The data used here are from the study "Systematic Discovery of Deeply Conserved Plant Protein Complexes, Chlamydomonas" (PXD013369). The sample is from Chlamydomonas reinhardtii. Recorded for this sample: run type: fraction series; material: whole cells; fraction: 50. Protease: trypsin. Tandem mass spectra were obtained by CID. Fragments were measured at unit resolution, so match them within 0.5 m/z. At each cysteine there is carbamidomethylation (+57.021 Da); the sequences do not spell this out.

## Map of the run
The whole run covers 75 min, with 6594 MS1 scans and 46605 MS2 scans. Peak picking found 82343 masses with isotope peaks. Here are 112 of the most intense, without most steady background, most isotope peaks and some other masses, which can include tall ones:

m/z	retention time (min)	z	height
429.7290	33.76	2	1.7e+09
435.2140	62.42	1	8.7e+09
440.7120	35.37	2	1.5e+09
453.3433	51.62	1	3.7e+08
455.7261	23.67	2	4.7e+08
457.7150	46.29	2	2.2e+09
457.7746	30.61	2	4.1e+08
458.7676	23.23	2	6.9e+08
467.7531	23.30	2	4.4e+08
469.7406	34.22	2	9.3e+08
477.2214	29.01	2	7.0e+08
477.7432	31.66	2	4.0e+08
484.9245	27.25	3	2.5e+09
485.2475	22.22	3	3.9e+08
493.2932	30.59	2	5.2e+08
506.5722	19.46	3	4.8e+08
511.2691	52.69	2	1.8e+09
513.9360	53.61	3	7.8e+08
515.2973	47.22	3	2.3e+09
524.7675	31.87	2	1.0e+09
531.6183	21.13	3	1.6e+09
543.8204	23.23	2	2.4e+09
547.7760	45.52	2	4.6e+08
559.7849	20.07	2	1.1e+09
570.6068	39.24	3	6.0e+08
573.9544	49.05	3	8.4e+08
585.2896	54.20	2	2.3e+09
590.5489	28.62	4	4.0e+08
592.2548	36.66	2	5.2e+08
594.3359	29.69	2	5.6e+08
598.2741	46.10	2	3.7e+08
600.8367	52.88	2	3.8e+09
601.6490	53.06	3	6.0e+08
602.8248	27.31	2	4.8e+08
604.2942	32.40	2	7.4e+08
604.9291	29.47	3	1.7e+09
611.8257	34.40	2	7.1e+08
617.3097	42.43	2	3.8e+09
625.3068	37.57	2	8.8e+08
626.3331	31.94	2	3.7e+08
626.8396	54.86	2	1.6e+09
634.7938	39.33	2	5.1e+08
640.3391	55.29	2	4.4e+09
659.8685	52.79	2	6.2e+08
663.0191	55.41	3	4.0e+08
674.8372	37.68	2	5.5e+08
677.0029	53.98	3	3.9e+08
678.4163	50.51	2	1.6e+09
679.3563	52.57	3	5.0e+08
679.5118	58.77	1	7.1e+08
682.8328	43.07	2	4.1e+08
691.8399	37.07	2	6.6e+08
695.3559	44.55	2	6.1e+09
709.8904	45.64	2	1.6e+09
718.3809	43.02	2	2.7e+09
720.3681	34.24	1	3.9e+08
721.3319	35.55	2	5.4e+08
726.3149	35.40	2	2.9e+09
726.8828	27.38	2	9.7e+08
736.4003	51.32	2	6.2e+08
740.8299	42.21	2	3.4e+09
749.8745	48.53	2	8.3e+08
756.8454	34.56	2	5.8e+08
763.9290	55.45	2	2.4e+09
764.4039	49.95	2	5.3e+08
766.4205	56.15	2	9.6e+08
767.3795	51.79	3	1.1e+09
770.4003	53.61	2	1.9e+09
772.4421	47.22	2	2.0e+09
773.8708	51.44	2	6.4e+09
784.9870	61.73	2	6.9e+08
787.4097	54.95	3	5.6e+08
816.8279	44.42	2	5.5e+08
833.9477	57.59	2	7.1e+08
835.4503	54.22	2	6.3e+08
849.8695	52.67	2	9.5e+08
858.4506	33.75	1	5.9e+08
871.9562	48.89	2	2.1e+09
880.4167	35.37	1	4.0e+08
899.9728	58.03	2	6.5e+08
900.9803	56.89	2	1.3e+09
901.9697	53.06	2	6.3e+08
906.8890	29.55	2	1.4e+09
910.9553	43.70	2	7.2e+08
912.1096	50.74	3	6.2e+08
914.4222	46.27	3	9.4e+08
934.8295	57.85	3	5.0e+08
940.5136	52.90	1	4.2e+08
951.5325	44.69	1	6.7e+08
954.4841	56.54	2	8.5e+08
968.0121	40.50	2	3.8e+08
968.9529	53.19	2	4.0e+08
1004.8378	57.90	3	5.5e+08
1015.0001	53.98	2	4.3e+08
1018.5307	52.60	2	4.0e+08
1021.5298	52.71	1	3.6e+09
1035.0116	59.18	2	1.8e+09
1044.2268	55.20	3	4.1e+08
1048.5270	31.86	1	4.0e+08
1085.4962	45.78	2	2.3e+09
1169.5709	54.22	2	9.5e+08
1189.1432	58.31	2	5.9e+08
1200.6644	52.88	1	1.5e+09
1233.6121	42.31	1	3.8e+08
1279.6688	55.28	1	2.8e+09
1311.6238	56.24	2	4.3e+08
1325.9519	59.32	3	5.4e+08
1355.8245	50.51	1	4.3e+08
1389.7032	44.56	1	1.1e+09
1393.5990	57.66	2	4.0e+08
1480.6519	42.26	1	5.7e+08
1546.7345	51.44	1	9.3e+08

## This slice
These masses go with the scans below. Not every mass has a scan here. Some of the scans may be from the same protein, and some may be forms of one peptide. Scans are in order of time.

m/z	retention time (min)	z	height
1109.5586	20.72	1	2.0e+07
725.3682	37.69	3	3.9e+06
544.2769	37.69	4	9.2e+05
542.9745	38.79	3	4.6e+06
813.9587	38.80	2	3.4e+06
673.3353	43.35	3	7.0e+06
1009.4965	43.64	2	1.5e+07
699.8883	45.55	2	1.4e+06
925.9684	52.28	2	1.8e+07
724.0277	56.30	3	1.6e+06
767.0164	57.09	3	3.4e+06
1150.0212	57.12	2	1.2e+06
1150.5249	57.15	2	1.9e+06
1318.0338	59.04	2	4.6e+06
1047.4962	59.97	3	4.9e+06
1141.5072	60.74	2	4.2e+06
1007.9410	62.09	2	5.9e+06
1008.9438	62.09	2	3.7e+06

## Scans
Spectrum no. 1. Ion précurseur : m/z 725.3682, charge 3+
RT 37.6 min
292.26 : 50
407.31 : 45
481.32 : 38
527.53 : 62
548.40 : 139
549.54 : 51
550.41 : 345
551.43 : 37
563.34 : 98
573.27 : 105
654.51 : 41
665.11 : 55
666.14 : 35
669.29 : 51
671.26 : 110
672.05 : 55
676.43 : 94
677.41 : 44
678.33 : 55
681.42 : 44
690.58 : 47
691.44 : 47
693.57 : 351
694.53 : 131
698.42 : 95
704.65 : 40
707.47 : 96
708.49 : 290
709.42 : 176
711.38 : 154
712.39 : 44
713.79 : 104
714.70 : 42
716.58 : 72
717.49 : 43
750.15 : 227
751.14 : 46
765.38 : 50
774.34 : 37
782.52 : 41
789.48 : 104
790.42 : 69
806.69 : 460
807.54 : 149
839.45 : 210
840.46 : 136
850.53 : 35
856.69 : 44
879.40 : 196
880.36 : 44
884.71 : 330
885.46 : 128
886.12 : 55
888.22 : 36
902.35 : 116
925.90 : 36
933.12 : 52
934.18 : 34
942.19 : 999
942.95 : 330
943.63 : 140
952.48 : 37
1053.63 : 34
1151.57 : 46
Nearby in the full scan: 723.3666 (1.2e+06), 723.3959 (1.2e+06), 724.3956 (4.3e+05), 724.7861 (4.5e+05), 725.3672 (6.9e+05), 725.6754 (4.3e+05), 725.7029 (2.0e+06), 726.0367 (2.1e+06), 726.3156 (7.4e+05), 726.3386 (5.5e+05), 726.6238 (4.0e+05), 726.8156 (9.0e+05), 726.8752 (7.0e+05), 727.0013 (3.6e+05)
Matched peaks: y18(2+) (942.19), y15(2+) (806.69), y13(2+) (693.57), y17(2+) (884.71), y14(2+) (750.15), y8 (839.45), y6 (711.38), y5 (548.40), y8+i (840.46), y19(3+) (671.26), b7 (789.48), b5 (563.34), b6 (676.43), y10(2+) (527.53), b17(2+) (886.12), y5+i (549.54), b2 (292.26), y7-NH3 (765.38), y11-NH3 (1151.57), b3 (407.31), b6+i (677.41), y6+i (712.39), y7 (782.52), y9 (952.48), y10 (1053.63)
Suggested sequence: YKDGVLLGCDTLGAYGSTKR
Posterior probability: 0.99
Could also be: none
Source protein: Proteasome subunit beta (CHLRE_06g280850v5, A8J212)

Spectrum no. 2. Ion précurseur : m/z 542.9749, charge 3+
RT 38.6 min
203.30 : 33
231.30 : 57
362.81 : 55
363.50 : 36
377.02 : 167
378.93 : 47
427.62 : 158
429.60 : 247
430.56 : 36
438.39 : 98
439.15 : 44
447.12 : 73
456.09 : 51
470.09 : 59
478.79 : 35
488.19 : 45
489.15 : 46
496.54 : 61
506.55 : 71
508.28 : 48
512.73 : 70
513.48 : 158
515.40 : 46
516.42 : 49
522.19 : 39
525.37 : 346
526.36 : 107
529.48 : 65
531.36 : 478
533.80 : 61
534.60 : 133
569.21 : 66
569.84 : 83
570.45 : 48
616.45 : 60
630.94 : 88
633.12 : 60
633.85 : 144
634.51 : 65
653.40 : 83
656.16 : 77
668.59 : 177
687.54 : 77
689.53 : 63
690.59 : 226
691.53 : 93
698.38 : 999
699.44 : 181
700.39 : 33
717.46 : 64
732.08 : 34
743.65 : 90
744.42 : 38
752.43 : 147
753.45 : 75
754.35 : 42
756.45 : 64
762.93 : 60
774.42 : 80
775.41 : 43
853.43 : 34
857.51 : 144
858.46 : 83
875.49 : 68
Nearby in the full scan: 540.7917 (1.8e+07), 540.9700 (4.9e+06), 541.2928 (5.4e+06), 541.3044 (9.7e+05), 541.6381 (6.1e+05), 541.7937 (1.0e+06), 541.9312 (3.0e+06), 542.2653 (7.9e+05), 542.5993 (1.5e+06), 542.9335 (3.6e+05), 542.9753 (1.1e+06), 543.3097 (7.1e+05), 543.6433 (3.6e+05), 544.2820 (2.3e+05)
Matched peaks: y13-H2O(2+) (690.59), b6(2+) (377.02), b7(2+) (427.62), b6 (752.43), y9-H2O (857.51), y9(2+) (438.39), b5 (653.40), y9-H2O+i (858.46), y8 (774.42), b6+i (753.45), y9 (875.49), y5 (529.48), y7 (717.46), y6 (616.45), y8+i (775.41), b7 (853.43)
Suggested sequence: TKYPYVTGTSVLAVK
Posterior probability: 0.99
Could also be: none
Source protein: Proteasome subunit beta (CHLRE_06g280850v5, A8J212)

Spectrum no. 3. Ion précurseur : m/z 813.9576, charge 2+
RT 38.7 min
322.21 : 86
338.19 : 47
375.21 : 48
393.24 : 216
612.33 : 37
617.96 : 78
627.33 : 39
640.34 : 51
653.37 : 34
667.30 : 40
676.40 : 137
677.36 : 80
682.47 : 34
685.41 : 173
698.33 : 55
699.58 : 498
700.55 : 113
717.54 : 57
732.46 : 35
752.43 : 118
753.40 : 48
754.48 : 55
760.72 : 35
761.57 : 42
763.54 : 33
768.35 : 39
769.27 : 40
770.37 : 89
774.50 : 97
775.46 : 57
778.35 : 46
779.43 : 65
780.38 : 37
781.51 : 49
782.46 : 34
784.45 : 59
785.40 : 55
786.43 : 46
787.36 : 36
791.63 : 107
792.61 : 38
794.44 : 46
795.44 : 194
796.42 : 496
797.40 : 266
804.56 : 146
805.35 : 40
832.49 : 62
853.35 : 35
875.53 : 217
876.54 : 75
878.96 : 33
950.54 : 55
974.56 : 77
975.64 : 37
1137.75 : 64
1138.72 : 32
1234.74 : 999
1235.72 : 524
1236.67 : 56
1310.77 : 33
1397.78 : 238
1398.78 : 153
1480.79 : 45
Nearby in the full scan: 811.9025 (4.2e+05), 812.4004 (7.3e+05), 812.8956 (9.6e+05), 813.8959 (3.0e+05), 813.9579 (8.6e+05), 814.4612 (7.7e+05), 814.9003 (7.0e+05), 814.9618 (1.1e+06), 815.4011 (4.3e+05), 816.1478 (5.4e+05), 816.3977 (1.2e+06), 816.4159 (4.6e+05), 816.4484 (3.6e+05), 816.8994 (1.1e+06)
Same neutral mass as scan 2, at another charge and at about the same time. Recurring here: that scan's b5, b6, b7, y7, y8 and y9.
Matched peaks: y12 (1234.74), y12+i (1235.72), y13(2+) (699.58), y13 (1397.78), y9 (875.53), b3 (393.24), y13+i (1398.78), b6 (752.43), y8 (774.50), y12(2+) (617.96), y10 (974.56), y9+i (876.54), y11 (1137.75), y8+i (775.46), y7 (717.54), b3-H2O (375.21), b6+i (753.40), b14 (1480.79), y10+i (975.64), b7 (853.35), b5 (653.37), y14(2+) (763.54), b12 (1310.77), y11+i (1138.72)
Suggested sequence: TKYPYVTGTSVLAVK
Posterior probability: 0.99
Could also be: none
Source protein: Proteasome subunit beta (CHLRE_06g280850v5, A8J212)

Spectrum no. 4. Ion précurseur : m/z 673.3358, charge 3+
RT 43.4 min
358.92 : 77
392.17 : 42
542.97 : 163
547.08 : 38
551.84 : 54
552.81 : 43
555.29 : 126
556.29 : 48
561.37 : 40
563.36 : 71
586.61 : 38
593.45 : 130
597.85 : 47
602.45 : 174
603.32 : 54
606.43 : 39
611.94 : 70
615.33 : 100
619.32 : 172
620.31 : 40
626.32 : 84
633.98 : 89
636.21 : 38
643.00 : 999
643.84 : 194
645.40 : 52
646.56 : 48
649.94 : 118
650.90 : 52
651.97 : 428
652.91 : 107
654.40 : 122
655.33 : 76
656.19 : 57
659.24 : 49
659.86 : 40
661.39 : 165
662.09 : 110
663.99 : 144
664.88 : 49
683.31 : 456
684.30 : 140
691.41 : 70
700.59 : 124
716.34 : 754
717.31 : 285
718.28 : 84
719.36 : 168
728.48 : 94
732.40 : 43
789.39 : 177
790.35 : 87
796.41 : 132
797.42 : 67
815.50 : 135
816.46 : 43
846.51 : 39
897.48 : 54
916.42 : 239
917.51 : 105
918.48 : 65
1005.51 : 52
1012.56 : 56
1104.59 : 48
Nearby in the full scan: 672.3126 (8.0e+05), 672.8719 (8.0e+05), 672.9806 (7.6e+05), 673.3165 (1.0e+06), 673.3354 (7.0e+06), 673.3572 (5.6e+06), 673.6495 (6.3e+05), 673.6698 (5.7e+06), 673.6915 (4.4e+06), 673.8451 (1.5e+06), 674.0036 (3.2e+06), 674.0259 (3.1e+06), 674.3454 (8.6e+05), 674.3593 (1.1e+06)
Relative to scan 1, the neutral mass is about 156.10 Da lighter. Recurring here: scan 1's b5 and b7. Moved by the same mass: that scan's y5 to 392.17 (y4 here), y6 to 555.29 (y5 here), y7 to 626.32 (y6 here), y8 to 683.31 (y7 here), y9 to 796.41 (y8 here).
Matched peaks: y7 (683.31), b7 (789.39), y18(3+) (619.32), y14-H2O(2+) (719.36), y7+i (684.30), y8 (796.41), y5 (555.29), y12(2+) (615.33), y14(2+) (728.48), b7+i (790.35), y6 (626.32), b5 (563.36), b11(2+) (611.94), y8+i (797.42), y10 (1012.56), y9 (897.48), y5+i (556.29), b14(2+) (732.40), y4 (392.17), b10(2+) (561.37), b8 (846.51)
Suggested sequence: YKDGVLLGCDTLGAYGSTK
Posterior probability: 0.99
Could also be: none
Source protein: Proteasome subunit beta (CHLRE_06g280850v5, A8J212)

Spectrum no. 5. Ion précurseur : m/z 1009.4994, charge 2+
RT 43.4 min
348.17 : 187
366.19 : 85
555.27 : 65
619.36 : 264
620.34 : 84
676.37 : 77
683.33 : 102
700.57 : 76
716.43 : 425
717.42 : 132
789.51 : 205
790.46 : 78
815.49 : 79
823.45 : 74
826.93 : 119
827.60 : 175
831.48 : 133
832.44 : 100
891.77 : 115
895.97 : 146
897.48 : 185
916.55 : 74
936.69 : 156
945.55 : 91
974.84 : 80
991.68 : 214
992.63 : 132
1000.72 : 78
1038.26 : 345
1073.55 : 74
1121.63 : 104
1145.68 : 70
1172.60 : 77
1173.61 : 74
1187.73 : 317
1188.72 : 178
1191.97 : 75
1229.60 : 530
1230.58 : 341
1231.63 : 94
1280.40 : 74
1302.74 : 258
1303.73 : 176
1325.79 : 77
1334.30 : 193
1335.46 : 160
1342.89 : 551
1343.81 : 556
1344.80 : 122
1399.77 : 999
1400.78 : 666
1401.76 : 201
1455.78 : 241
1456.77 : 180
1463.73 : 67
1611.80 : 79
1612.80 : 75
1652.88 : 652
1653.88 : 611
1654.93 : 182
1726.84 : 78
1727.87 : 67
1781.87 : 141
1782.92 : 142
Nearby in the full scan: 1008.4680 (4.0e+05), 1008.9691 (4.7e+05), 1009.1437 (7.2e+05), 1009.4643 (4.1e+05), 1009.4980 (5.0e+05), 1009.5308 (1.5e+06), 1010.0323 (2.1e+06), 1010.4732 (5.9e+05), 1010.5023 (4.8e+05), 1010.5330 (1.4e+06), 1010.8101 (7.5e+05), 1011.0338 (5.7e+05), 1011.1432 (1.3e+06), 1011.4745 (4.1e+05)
Same neutral mass as scan 4, in a different charge state and at about the same time. The peaks in common include scan 4's b7, y5, y7 and y9.
Matched peaks: y13+i (1343.81), y13 (1342.89), y12 (1229.60), y12+i (1230.58), y14 (1455.78), b7 (789.51), y9 (897.48), y14+i (1456.77), b18(2+) (936.69), b10 (1121.63), y7 (683.33), y16 (1611.80), b7+i (790.46), y17 (1726.84), prec-H2O(2+) (1000.72), y11 (1172.60), b6 (676.37), y13-NH3 (1325.79), y16+i (1612.80), b14 (1463.73), y17+i (1727.87), y5 (555.27)
Suggested sequence: YKDGVLLGCDTLGAYGSTK
Posterior probability: 0.99
Could also be: none
Source protein: Proteasome subunit beta (CHLRE_06g280850v5, A8J212)

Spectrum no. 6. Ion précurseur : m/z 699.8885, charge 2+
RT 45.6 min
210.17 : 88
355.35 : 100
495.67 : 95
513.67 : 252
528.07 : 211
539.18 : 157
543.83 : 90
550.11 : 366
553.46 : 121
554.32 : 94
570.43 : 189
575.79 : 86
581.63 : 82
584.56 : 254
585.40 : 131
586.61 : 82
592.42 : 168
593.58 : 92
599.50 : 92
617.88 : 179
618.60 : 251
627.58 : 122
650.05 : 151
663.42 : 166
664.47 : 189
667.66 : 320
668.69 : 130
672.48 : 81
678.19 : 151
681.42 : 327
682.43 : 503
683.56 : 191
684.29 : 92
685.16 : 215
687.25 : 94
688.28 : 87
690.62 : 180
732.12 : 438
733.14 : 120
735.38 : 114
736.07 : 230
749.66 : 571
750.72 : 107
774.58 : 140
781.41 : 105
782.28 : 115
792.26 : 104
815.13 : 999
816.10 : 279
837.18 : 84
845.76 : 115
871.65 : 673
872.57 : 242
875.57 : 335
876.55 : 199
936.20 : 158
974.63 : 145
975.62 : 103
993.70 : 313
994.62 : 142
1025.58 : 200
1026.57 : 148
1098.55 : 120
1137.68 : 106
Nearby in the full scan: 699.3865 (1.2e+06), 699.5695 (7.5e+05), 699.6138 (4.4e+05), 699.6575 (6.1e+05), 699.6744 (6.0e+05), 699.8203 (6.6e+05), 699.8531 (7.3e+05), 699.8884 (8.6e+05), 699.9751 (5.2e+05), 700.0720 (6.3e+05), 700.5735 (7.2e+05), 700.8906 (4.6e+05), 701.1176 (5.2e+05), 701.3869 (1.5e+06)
Matched peaks: y9 (875.57), b6 (681.42), y9+i (876.55), prec-H2O(2+) (690.62), y12(2+) (617.88), y10 (974.63), y8 (774.58), b7 (782.28), y11 (1137.68), y10+i (975.62)
Suggested sequence: YPYVTGTSVLAVK at M+1
Posterior probability: 0.80
Could also be: none
Source protein: Proteasome subunit beta (CHLRE_06g280850v5, A8J212), if the peptide is right

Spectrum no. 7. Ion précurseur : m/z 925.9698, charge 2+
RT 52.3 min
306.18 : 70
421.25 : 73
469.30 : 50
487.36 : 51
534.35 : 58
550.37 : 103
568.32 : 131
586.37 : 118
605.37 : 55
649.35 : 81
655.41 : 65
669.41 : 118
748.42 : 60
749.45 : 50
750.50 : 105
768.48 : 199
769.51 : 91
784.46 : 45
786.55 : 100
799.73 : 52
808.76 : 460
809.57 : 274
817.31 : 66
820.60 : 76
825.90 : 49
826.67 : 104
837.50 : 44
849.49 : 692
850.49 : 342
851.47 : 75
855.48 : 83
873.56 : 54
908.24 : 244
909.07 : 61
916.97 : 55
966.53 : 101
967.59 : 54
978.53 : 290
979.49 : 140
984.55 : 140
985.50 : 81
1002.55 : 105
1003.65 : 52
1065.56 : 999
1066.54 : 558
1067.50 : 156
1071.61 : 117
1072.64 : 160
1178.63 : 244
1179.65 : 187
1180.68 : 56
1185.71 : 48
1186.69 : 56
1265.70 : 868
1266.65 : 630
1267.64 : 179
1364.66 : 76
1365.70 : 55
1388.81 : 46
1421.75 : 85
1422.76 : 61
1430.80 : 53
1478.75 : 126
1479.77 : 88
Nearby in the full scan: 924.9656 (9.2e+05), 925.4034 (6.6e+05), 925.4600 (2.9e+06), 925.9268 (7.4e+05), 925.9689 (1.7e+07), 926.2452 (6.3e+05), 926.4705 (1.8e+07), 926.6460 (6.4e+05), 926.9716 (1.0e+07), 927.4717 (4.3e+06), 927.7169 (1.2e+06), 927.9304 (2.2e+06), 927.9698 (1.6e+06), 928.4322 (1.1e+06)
Matched peaks: y9 (1065.56), y11 (1265.70), y7 (849.49), y11+i (1266.65), y9+i (1066.54), y7+i (850.49), y8 (978.53), y10 (1178.63), b9-H2O (768.48), y10+i (1179.65), y8+i (979.49), b11-H2O (984.55), b7-H2O (568.32), y14 (1478.75), b7 (586.37), a12 (1071.61), b11 (1002.55), b9 (786.55), b9-H2O+i (769.51), y14+i (1479.77), y13 (1421.75), b10-H2O (855.48), b11-H2O+i (985.50), y12 (1364.66), y3 (421.25), y2 (306.18), b8-H2O (655.41), y13+i (1422.76), y4 (534.35), y5 (605.37), prec-H2O(2+) (916.97), y12+i (1365.70), b10 (873.56), b15 (1430.80), b11+i (1003.65), b6 (487.36), b6-H2O (469.30), y16(2+) (825.90)
Suggested sequence: VTTAGGVSISEPFALDMR
Posterior probability: 0.99
Could also be: none
Source protein: Proteasome subunit beta (CHLRE_06g280850v5, A8J212)

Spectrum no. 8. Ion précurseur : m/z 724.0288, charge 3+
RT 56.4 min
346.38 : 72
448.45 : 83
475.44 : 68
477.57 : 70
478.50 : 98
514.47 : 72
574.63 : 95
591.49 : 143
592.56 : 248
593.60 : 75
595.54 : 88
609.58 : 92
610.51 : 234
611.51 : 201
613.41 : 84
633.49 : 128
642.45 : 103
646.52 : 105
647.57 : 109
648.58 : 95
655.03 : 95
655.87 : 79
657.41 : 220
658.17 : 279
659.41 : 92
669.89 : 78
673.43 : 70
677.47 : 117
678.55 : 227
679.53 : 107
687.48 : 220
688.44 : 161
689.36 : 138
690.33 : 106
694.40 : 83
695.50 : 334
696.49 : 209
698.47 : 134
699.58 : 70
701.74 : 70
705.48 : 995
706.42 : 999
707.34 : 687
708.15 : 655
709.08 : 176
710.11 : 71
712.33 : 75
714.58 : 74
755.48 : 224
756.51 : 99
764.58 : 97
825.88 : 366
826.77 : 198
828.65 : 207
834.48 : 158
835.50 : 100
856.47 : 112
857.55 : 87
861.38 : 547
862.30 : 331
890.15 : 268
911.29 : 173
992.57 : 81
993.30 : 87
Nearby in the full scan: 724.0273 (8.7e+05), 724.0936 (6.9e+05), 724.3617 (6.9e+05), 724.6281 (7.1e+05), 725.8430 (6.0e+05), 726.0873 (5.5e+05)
Matched peaks: y6 (861.38), y6+i (862.30), b7 (755.48), y10(2+) (657.41), y13(2+) (828.65), y5 (698.47), b8 (856.47), b6 (642.45), b7+i (756.51), y12(2+) (764.58), b12(2+) (655.03), y3 (448.45), b5 (514.47), b9(2+) (477.57), y5+i (699.58)
Suggested sequence: IDDGIQLTPQQVYSYLCR at M+1
Posterior probability: 0.80
Could also be: none
Source protein: Proteasome subunit beta (CHLRE_06g280850v5, A8J212), if the peptide is right

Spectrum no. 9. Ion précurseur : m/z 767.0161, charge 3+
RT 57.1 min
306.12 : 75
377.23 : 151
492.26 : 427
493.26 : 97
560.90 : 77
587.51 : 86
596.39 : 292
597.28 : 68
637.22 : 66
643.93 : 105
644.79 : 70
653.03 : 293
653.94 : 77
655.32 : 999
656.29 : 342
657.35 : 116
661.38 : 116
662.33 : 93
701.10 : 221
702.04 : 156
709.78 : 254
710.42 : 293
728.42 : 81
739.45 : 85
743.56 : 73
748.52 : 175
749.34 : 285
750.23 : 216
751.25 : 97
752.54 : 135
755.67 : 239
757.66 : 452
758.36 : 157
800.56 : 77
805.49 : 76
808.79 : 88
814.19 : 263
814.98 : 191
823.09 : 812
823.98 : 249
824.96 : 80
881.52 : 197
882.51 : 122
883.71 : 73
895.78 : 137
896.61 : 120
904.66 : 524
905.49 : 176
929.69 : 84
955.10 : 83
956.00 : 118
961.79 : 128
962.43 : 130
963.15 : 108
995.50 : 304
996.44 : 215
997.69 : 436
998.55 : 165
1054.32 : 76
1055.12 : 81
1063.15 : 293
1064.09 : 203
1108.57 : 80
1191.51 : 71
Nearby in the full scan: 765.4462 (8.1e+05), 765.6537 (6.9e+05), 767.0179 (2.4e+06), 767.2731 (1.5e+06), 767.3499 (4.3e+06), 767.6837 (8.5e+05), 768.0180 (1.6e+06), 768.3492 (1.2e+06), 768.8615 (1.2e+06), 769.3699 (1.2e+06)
Matched peaks: y5 (655.32), b14(2+) (823.09), b15(2+) (904.66), b13-H2O(2+) (757.66), b17(2+) (997.69), y4 (492.26), y5+i (656.29), y8 (995.50), b18(2+) (1063.15), b11(2+) (653.03), b10(2+) (596.39), b12(2+) (709.78), y8+i (996.44), y7 (881.52), y3 (377.23), y7+i (882.51), b11-H2O(2+) (643.93), y4+i (493.26), y9 (1108.57), b9(2+) (560.90), y2 (306.12), b10 (1191.51), y5-H2O (637.22)
Suggested sequence: QRDDMSEEEALNLLYDAMR
Posterior probability: 0.99
Could also be: none
Source protein: Proteasome subunit beta (CHLRE_06g280850v5, A8J212)

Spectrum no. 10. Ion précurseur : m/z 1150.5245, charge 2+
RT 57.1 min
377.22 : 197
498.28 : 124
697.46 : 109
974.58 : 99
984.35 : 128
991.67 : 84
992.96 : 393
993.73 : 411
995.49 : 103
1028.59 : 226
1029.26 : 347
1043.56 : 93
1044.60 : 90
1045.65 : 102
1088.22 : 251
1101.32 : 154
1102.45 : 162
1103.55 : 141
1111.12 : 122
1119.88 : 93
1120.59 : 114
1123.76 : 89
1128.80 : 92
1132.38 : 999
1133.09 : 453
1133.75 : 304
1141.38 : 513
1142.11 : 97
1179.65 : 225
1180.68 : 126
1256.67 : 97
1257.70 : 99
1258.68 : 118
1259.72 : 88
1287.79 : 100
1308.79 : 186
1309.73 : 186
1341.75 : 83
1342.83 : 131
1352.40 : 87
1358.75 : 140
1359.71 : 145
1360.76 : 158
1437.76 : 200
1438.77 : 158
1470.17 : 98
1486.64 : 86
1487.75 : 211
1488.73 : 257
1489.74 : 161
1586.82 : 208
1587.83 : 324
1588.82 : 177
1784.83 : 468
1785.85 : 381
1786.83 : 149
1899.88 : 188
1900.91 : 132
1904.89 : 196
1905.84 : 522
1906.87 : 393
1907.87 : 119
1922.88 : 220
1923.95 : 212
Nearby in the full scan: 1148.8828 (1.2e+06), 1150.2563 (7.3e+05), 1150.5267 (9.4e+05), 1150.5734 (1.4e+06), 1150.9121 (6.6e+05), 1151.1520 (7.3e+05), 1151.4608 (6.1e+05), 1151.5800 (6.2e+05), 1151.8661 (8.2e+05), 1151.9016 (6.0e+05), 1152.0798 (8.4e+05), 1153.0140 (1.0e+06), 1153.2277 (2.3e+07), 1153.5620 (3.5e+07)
Matched peaks: b16-NH3 (1905.84), prec-H2O(2+) (1141.38), y15 (1784.83), b16-NH3+i (1906.87), y15+i (1785.85), y10 (1179.65), b16 (1922.88), b16+i (1923.95), y12 (1437.76), y3 (377.22), b16-H2O (1904.89), y16 (1899.88), y11 (1308.79), y11+i (1309.73), b9-H2O (1102.45), y12+i (1438.77), b9-H2O+i (1103.55), y16+i (1900.91), y10+i (1180.68), b4-NH3 (498.28), b9 (1120.59), y8 (995.49)
Suggested sequence: QRDDMSEEEALNLLYDAMR at M+1
Posterior probability: 0.90
Could also be: none
Source protein: Proteasome subunit beta (CHLRE_06g280850v5, A8J212)

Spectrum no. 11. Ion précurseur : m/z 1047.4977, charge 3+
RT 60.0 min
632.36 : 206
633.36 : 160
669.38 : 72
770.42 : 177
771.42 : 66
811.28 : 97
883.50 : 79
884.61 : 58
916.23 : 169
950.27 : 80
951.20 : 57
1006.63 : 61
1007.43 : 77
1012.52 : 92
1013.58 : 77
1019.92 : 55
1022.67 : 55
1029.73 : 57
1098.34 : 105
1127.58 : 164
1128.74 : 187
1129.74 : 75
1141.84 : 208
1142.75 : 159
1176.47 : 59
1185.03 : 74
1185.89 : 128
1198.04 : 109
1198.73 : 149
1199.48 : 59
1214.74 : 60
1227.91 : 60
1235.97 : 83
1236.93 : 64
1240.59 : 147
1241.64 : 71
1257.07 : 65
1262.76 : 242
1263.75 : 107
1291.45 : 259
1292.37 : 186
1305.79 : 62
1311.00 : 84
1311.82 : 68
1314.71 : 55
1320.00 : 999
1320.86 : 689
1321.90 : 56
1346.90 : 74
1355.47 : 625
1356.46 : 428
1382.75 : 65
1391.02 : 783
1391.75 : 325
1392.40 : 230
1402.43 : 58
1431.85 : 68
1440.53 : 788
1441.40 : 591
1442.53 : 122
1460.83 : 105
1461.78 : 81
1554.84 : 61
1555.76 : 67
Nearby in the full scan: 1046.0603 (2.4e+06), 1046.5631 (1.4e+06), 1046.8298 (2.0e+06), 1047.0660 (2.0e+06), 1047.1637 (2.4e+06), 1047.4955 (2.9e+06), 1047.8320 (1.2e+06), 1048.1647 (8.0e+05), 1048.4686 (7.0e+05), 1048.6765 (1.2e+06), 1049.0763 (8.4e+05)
Matched peaks: y23(2+) (1320.00), y26(2+) (1440.53), y25(2+) (1391.02), y24(2+) (1355.47), y22(2+) (1291.45), y21(2+) (1262.76), b26-H2O(2+) (1392.40), y19(2+) (1141.84), b21(2+) (1128.74), y6 (770.42), y9 (1127.58), y10 (1240.59), y20(2+) (1198.04), y18(2+) (1098.34), y8 (1012.52), b23(2+) (1235.97), b18(2+) (950.27), y7 (883.50), y5 (669.38), y10+i (1241.64), y13+i (1555.76), y6+i (771.42), b19(2+) (1006.63), y13 (1554.84), y7+i (884.61)
Suggested sequence: CVVAAGGEISDFQHISNLLDELTTDDYR at M+2
Posterior probability: 0.80
Could also be: CVVAAGGEISDFQHISN[+0.9840]LLDELTTDDYR at M+1 0.15
Source protein: Proteasome subunit beta (CHLRE_06g280850v5, A8J212)

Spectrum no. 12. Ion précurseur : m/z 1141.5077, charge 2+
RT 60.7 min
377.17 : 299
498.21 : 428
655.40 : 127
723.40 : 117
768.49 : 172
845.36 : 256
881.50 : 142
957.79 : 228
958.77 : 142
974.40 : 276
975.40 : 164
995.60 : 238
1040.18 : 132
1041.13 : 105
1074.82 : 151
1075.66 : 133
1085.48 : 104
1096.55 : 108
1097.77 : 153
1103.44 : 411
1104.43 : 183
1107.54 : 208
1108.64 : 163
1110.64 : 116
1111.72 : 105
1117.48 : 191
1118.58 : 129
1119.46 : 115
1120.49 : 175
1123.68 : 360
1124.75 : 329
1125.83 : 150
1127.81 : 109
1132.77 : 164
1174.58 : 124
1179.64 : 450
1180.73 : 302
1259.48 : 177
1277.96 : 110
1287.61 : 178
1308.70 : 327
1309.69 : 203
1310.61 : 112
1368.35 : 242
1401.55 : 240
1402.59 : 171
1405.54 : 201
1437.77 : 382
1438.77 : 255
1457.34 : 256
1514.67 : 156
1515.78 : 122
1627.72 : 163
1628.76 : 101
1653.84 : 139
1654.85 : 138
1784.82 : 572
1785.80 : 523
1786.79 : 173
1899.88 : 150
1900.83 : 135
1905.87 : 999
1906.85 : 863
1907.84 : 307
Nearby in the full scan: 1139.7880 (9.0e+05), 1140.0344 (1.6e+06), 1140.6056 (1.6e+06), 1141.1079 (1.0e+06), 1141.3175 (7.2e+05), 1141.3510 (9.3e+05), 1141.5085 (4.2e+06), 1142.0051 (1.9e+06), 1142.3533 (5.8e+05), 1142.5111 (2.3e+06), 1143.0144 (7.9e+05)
Compared with scan 9, this peptide measures about 17.03 Da lighter. Recurring here: scan 9's y3, y5, y7, y8 and y9. Shifted by that mass: that scan's b10 to 1174.58.
Matched peaks: b16 (1905.87), b16+i (1906.85), y15 (1784.82), y15+i (1785.80), y10 (1179.64), b4 (498.21), b9 (1103.44), y12 (1437.77), y11 (1308.70), y10+i (1180.73), y3 (377.17), b8 (974.40), b7 (845.36), y12+i (1438.77), b12 (1401.55), y8 (995.60), y11+i (1309.69), b9+i (1104.43), b11 (1287.61), y6 (768.49), b12+i (1402.59), prec-H2O(2+) (1132.77), b8+i (975.40), b14 (1627.72), y9 (1108.64), b13 (1514.67), y16 (1899.88), y7 (881.50), y14 (1653.84), y14+i (1654.85), y16+i (1900.83), y5 (655.40), b10 (1174.58), b13+i (1515.78), b9-H2O (1085.48), b14+i (1628.76)
Suggested sequence: [-17.0265]-QRDDMSEEEALNLLYDAMR
Posterior probability: 0.99
Could also be: none
Source protein: Proteasome subunit beta (CHLRE_06g280850v5, A8J212)

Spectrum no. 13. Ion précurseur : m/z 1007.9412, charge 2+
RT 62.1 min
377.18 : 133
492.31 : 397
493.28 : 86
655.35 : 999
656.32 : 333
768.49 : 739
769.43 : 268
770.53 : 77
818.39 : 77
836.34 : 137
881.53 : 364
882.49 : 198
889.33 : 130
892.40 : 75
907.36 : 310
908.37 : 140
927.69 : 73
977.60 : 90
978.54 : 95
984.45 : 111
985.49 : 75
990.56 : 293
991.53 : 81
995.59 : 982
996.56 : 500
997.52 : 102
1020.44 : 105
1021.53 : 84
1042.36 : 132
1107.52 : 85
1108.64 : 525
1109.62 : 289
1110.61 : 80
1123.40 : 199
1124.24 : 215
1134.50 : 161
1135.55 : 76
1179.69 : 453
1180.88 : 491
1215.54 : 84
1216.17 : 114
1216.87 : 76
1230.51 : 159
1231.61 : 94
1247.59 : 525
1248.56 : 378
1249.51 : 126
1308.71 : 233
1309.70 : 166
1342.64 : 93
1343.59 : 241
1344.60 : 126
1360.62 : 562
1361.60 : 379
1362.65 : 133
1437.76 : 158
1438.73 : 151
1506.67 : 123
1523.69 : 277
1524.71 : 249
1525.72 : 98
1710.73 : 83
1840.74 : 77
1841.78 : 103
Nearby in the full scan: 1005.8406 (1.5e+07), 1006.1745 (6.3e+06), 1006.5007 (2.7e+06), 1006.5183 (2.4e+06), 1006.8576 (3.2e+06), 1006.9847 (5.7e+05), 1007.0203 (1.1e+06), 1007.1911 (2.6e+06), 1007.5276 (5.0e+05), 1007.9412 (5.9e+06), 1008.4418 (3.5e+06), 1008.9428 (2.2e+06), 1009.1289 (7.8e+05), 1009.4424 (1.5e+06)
Against scan 9, this peptide measures about 284.16 Da lighter. The peaks in common include that scan's y3, y4, y5, y7, y8 and y9. Shifted by that mass: scan 9's b10 to 907.36 (b8 here).
Matched peaks: y5 (655.35), y8 (995.59), y6 (768.49), b12 (1360.62), b11 (1247.59), y9 (1108.64), y8+i (996.56), y10 (1179.69), y4 (492.31), b12+i (1361.60), b11+i (1248.56), y7 (881.53), y5+i (656.32), b8 (907.36), y9+i (1109.62), b13 (1523.69), y6+i (769.43), b13+i (1524.71), b12-NH3 (1343.59), y11 (1308.71), y7+i (882.49), y11+i (1309.70), b10 (1134.50), b11-NH3 (1230.51), y12 (1437.76), y12+i (1438.73), b8+i (908.37), b7 (836.34), y3 (377.18), b8-H2O (889.33), b12-NH3+i (1344.60), b13-NH3 (1506.67), b9 (1020.44), b16+i (1841.78), y8-NH3 (978.54), b11-NH3+i (1231.61), b12-H2O (1342.64), y8-H2O (977.60), y4+i (493.28), b9+i (1021.53), b7-H2O (818.39), b16 (1840.74), b10+i (1135.55)
Suggested sequence: DDMSEEEALNLLYDAMR
Posterior probability: 0.99
Could also be: none
Source protein: Proteasome subunit beta (CHLRE_06g280850v5, A8J212)

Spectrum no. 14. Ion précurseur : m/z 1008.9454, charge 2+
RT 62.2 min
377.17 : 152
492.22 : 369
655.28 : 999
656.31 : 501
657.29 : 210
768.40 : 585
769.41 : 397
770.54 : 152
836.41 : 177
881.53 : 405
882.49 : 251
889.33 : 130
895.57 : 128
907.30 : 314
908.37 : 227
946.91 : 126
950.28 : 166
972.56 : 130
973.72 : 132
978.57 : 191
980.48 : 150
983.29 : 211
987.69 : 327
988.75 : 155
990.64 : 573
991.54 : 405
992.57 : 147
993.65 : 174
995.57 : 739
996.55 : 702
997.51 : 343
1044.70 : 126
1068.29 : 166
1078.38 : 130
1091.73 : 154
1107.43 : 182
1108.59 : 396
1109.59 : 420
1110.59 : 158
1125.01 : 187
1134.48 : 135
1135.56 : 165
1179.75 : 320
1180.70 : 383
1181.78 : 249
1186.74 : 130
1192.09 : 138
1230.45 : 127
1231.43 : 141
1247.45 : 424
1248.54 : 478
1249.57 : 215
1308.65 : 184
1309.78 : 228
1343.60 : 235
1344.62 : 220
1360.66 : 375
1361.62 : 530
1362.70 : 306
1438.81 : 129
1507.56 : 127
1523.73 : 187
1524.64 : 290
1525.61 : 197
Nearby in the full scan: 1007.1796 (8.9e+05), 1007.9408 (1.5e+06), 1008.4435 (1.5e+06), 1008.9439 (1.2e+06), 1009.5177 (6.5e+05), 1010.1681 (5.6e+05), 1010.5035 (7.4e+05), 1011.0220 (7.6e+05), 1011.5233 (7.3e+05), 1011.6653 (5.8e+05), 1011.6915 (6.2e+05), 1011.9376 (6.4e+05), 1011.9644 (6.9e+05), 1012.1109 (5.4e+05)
Matched peaks: y5 (655.28), y8 (995.57), y6 (768.40), y5+i (656.31), b11 (1247.45), y7 (881.53), y9 (1108.59), b12 (1360.66), y4 (492.22), y10 (1179.75), b8 (907.30), y7+i (882.49), b12-NH3 (1343.60), b8+i (908.37), b12-NH3+i (1344.62), b13 (1523.73), y11 (1308.65), b7 (836.41), y3 (377.17), b10 (1134.48), b8-H2O (889.33), b11-NH3 (1230.45)
Suggested sequence: DDMSEEEALNLLYDAMR at M+2
Posterior probability: 0.80
Could also be: DDMSEEEALN[+0.9840]LLYDAMR at M+1 0.15
Source protein: Proteasome subunit beta (CHLRE_06g280850v5, A8J212)

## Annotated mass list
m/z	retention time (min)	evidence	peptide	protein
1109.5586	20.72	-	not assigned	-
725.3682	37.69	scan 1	YKDGVLLGCDTLGAYGSTKR	Proteasome subunit beta (A8J212)
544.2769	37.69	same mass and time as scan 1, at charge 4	YKDGVLLGCDTLGAYGSTKR	Proteasome subunit beta (A8J212)
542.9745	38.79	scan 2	TKYPYVTGTSVLAVK	Proteasome subunit beta (A8J212)
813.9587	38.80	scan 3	TKYPYVTGTSVLAVK	Proteasome subunit beta (A8J212)
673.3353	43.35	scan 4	YKDGVLLGCDTLGAYGSTK	Proteasome subunit beta (A8J212)
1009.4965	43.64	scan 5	YKDGVLLGCDTLGAYGSTK	Proteasome subunit beta (A8J212)
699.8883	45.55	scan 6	YPYVTGTSVLAVK at M+1 (uncertain)	Proteasome subunit beta (A8J212), if the peptide is right
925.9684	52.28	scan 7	VTTAGGVSISEPFALDMR	Proteasome subunit beta (A8J212)
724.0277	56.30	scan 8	IDDGIQLTPQQVYSYLCR at M+1 (uncertain)	Proteasome subunit beta (A8J212), if the peptide is right
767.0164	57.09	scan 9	QRDDMSEEEALNLLYDAMR	Proteasome subunit beta (A8J212)
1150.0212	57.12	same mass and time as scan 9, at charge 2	QRDDMSEEEALNLLYDAMR	Proteasome subunit beta (A8J212)
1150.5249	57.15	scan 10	QRDDMSEEEALNLLYDAMR at M+1	Proteasome subunit beta (A8J212)
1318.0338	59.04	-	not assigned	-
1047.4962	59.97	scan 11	CVVAAGGEISDFQHISNLLDELTTDDYR at M+2 (uncertain)	Proteasome subunit beta (A8J212)
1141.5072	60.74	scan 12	[-17.0265]-QRDDMSEEEALNLLYDAMR	Proteasome subunit beta (A8J212)
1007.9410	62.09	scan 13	DDMSEEEALNLLYDAMR	Proteasome subunit beta (A8J212)
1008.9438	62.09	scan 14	DDMSEEEALNLLYDAMR at M+2 (uncertain)	Proteasome subunit beta (A8J212)

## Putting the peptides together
- Scans 1, 2, 3, 4, 5, 7, 9, 10, 11, 12, 13 and 14: 7 peptides of Proteasome subunit beta (CHLRE_06g280850v5, A8J212). These scans cover residues 61-95, 109-136, 215-233 and 251-268 of its 285 residues. Scans 6 and 8 may belong here too.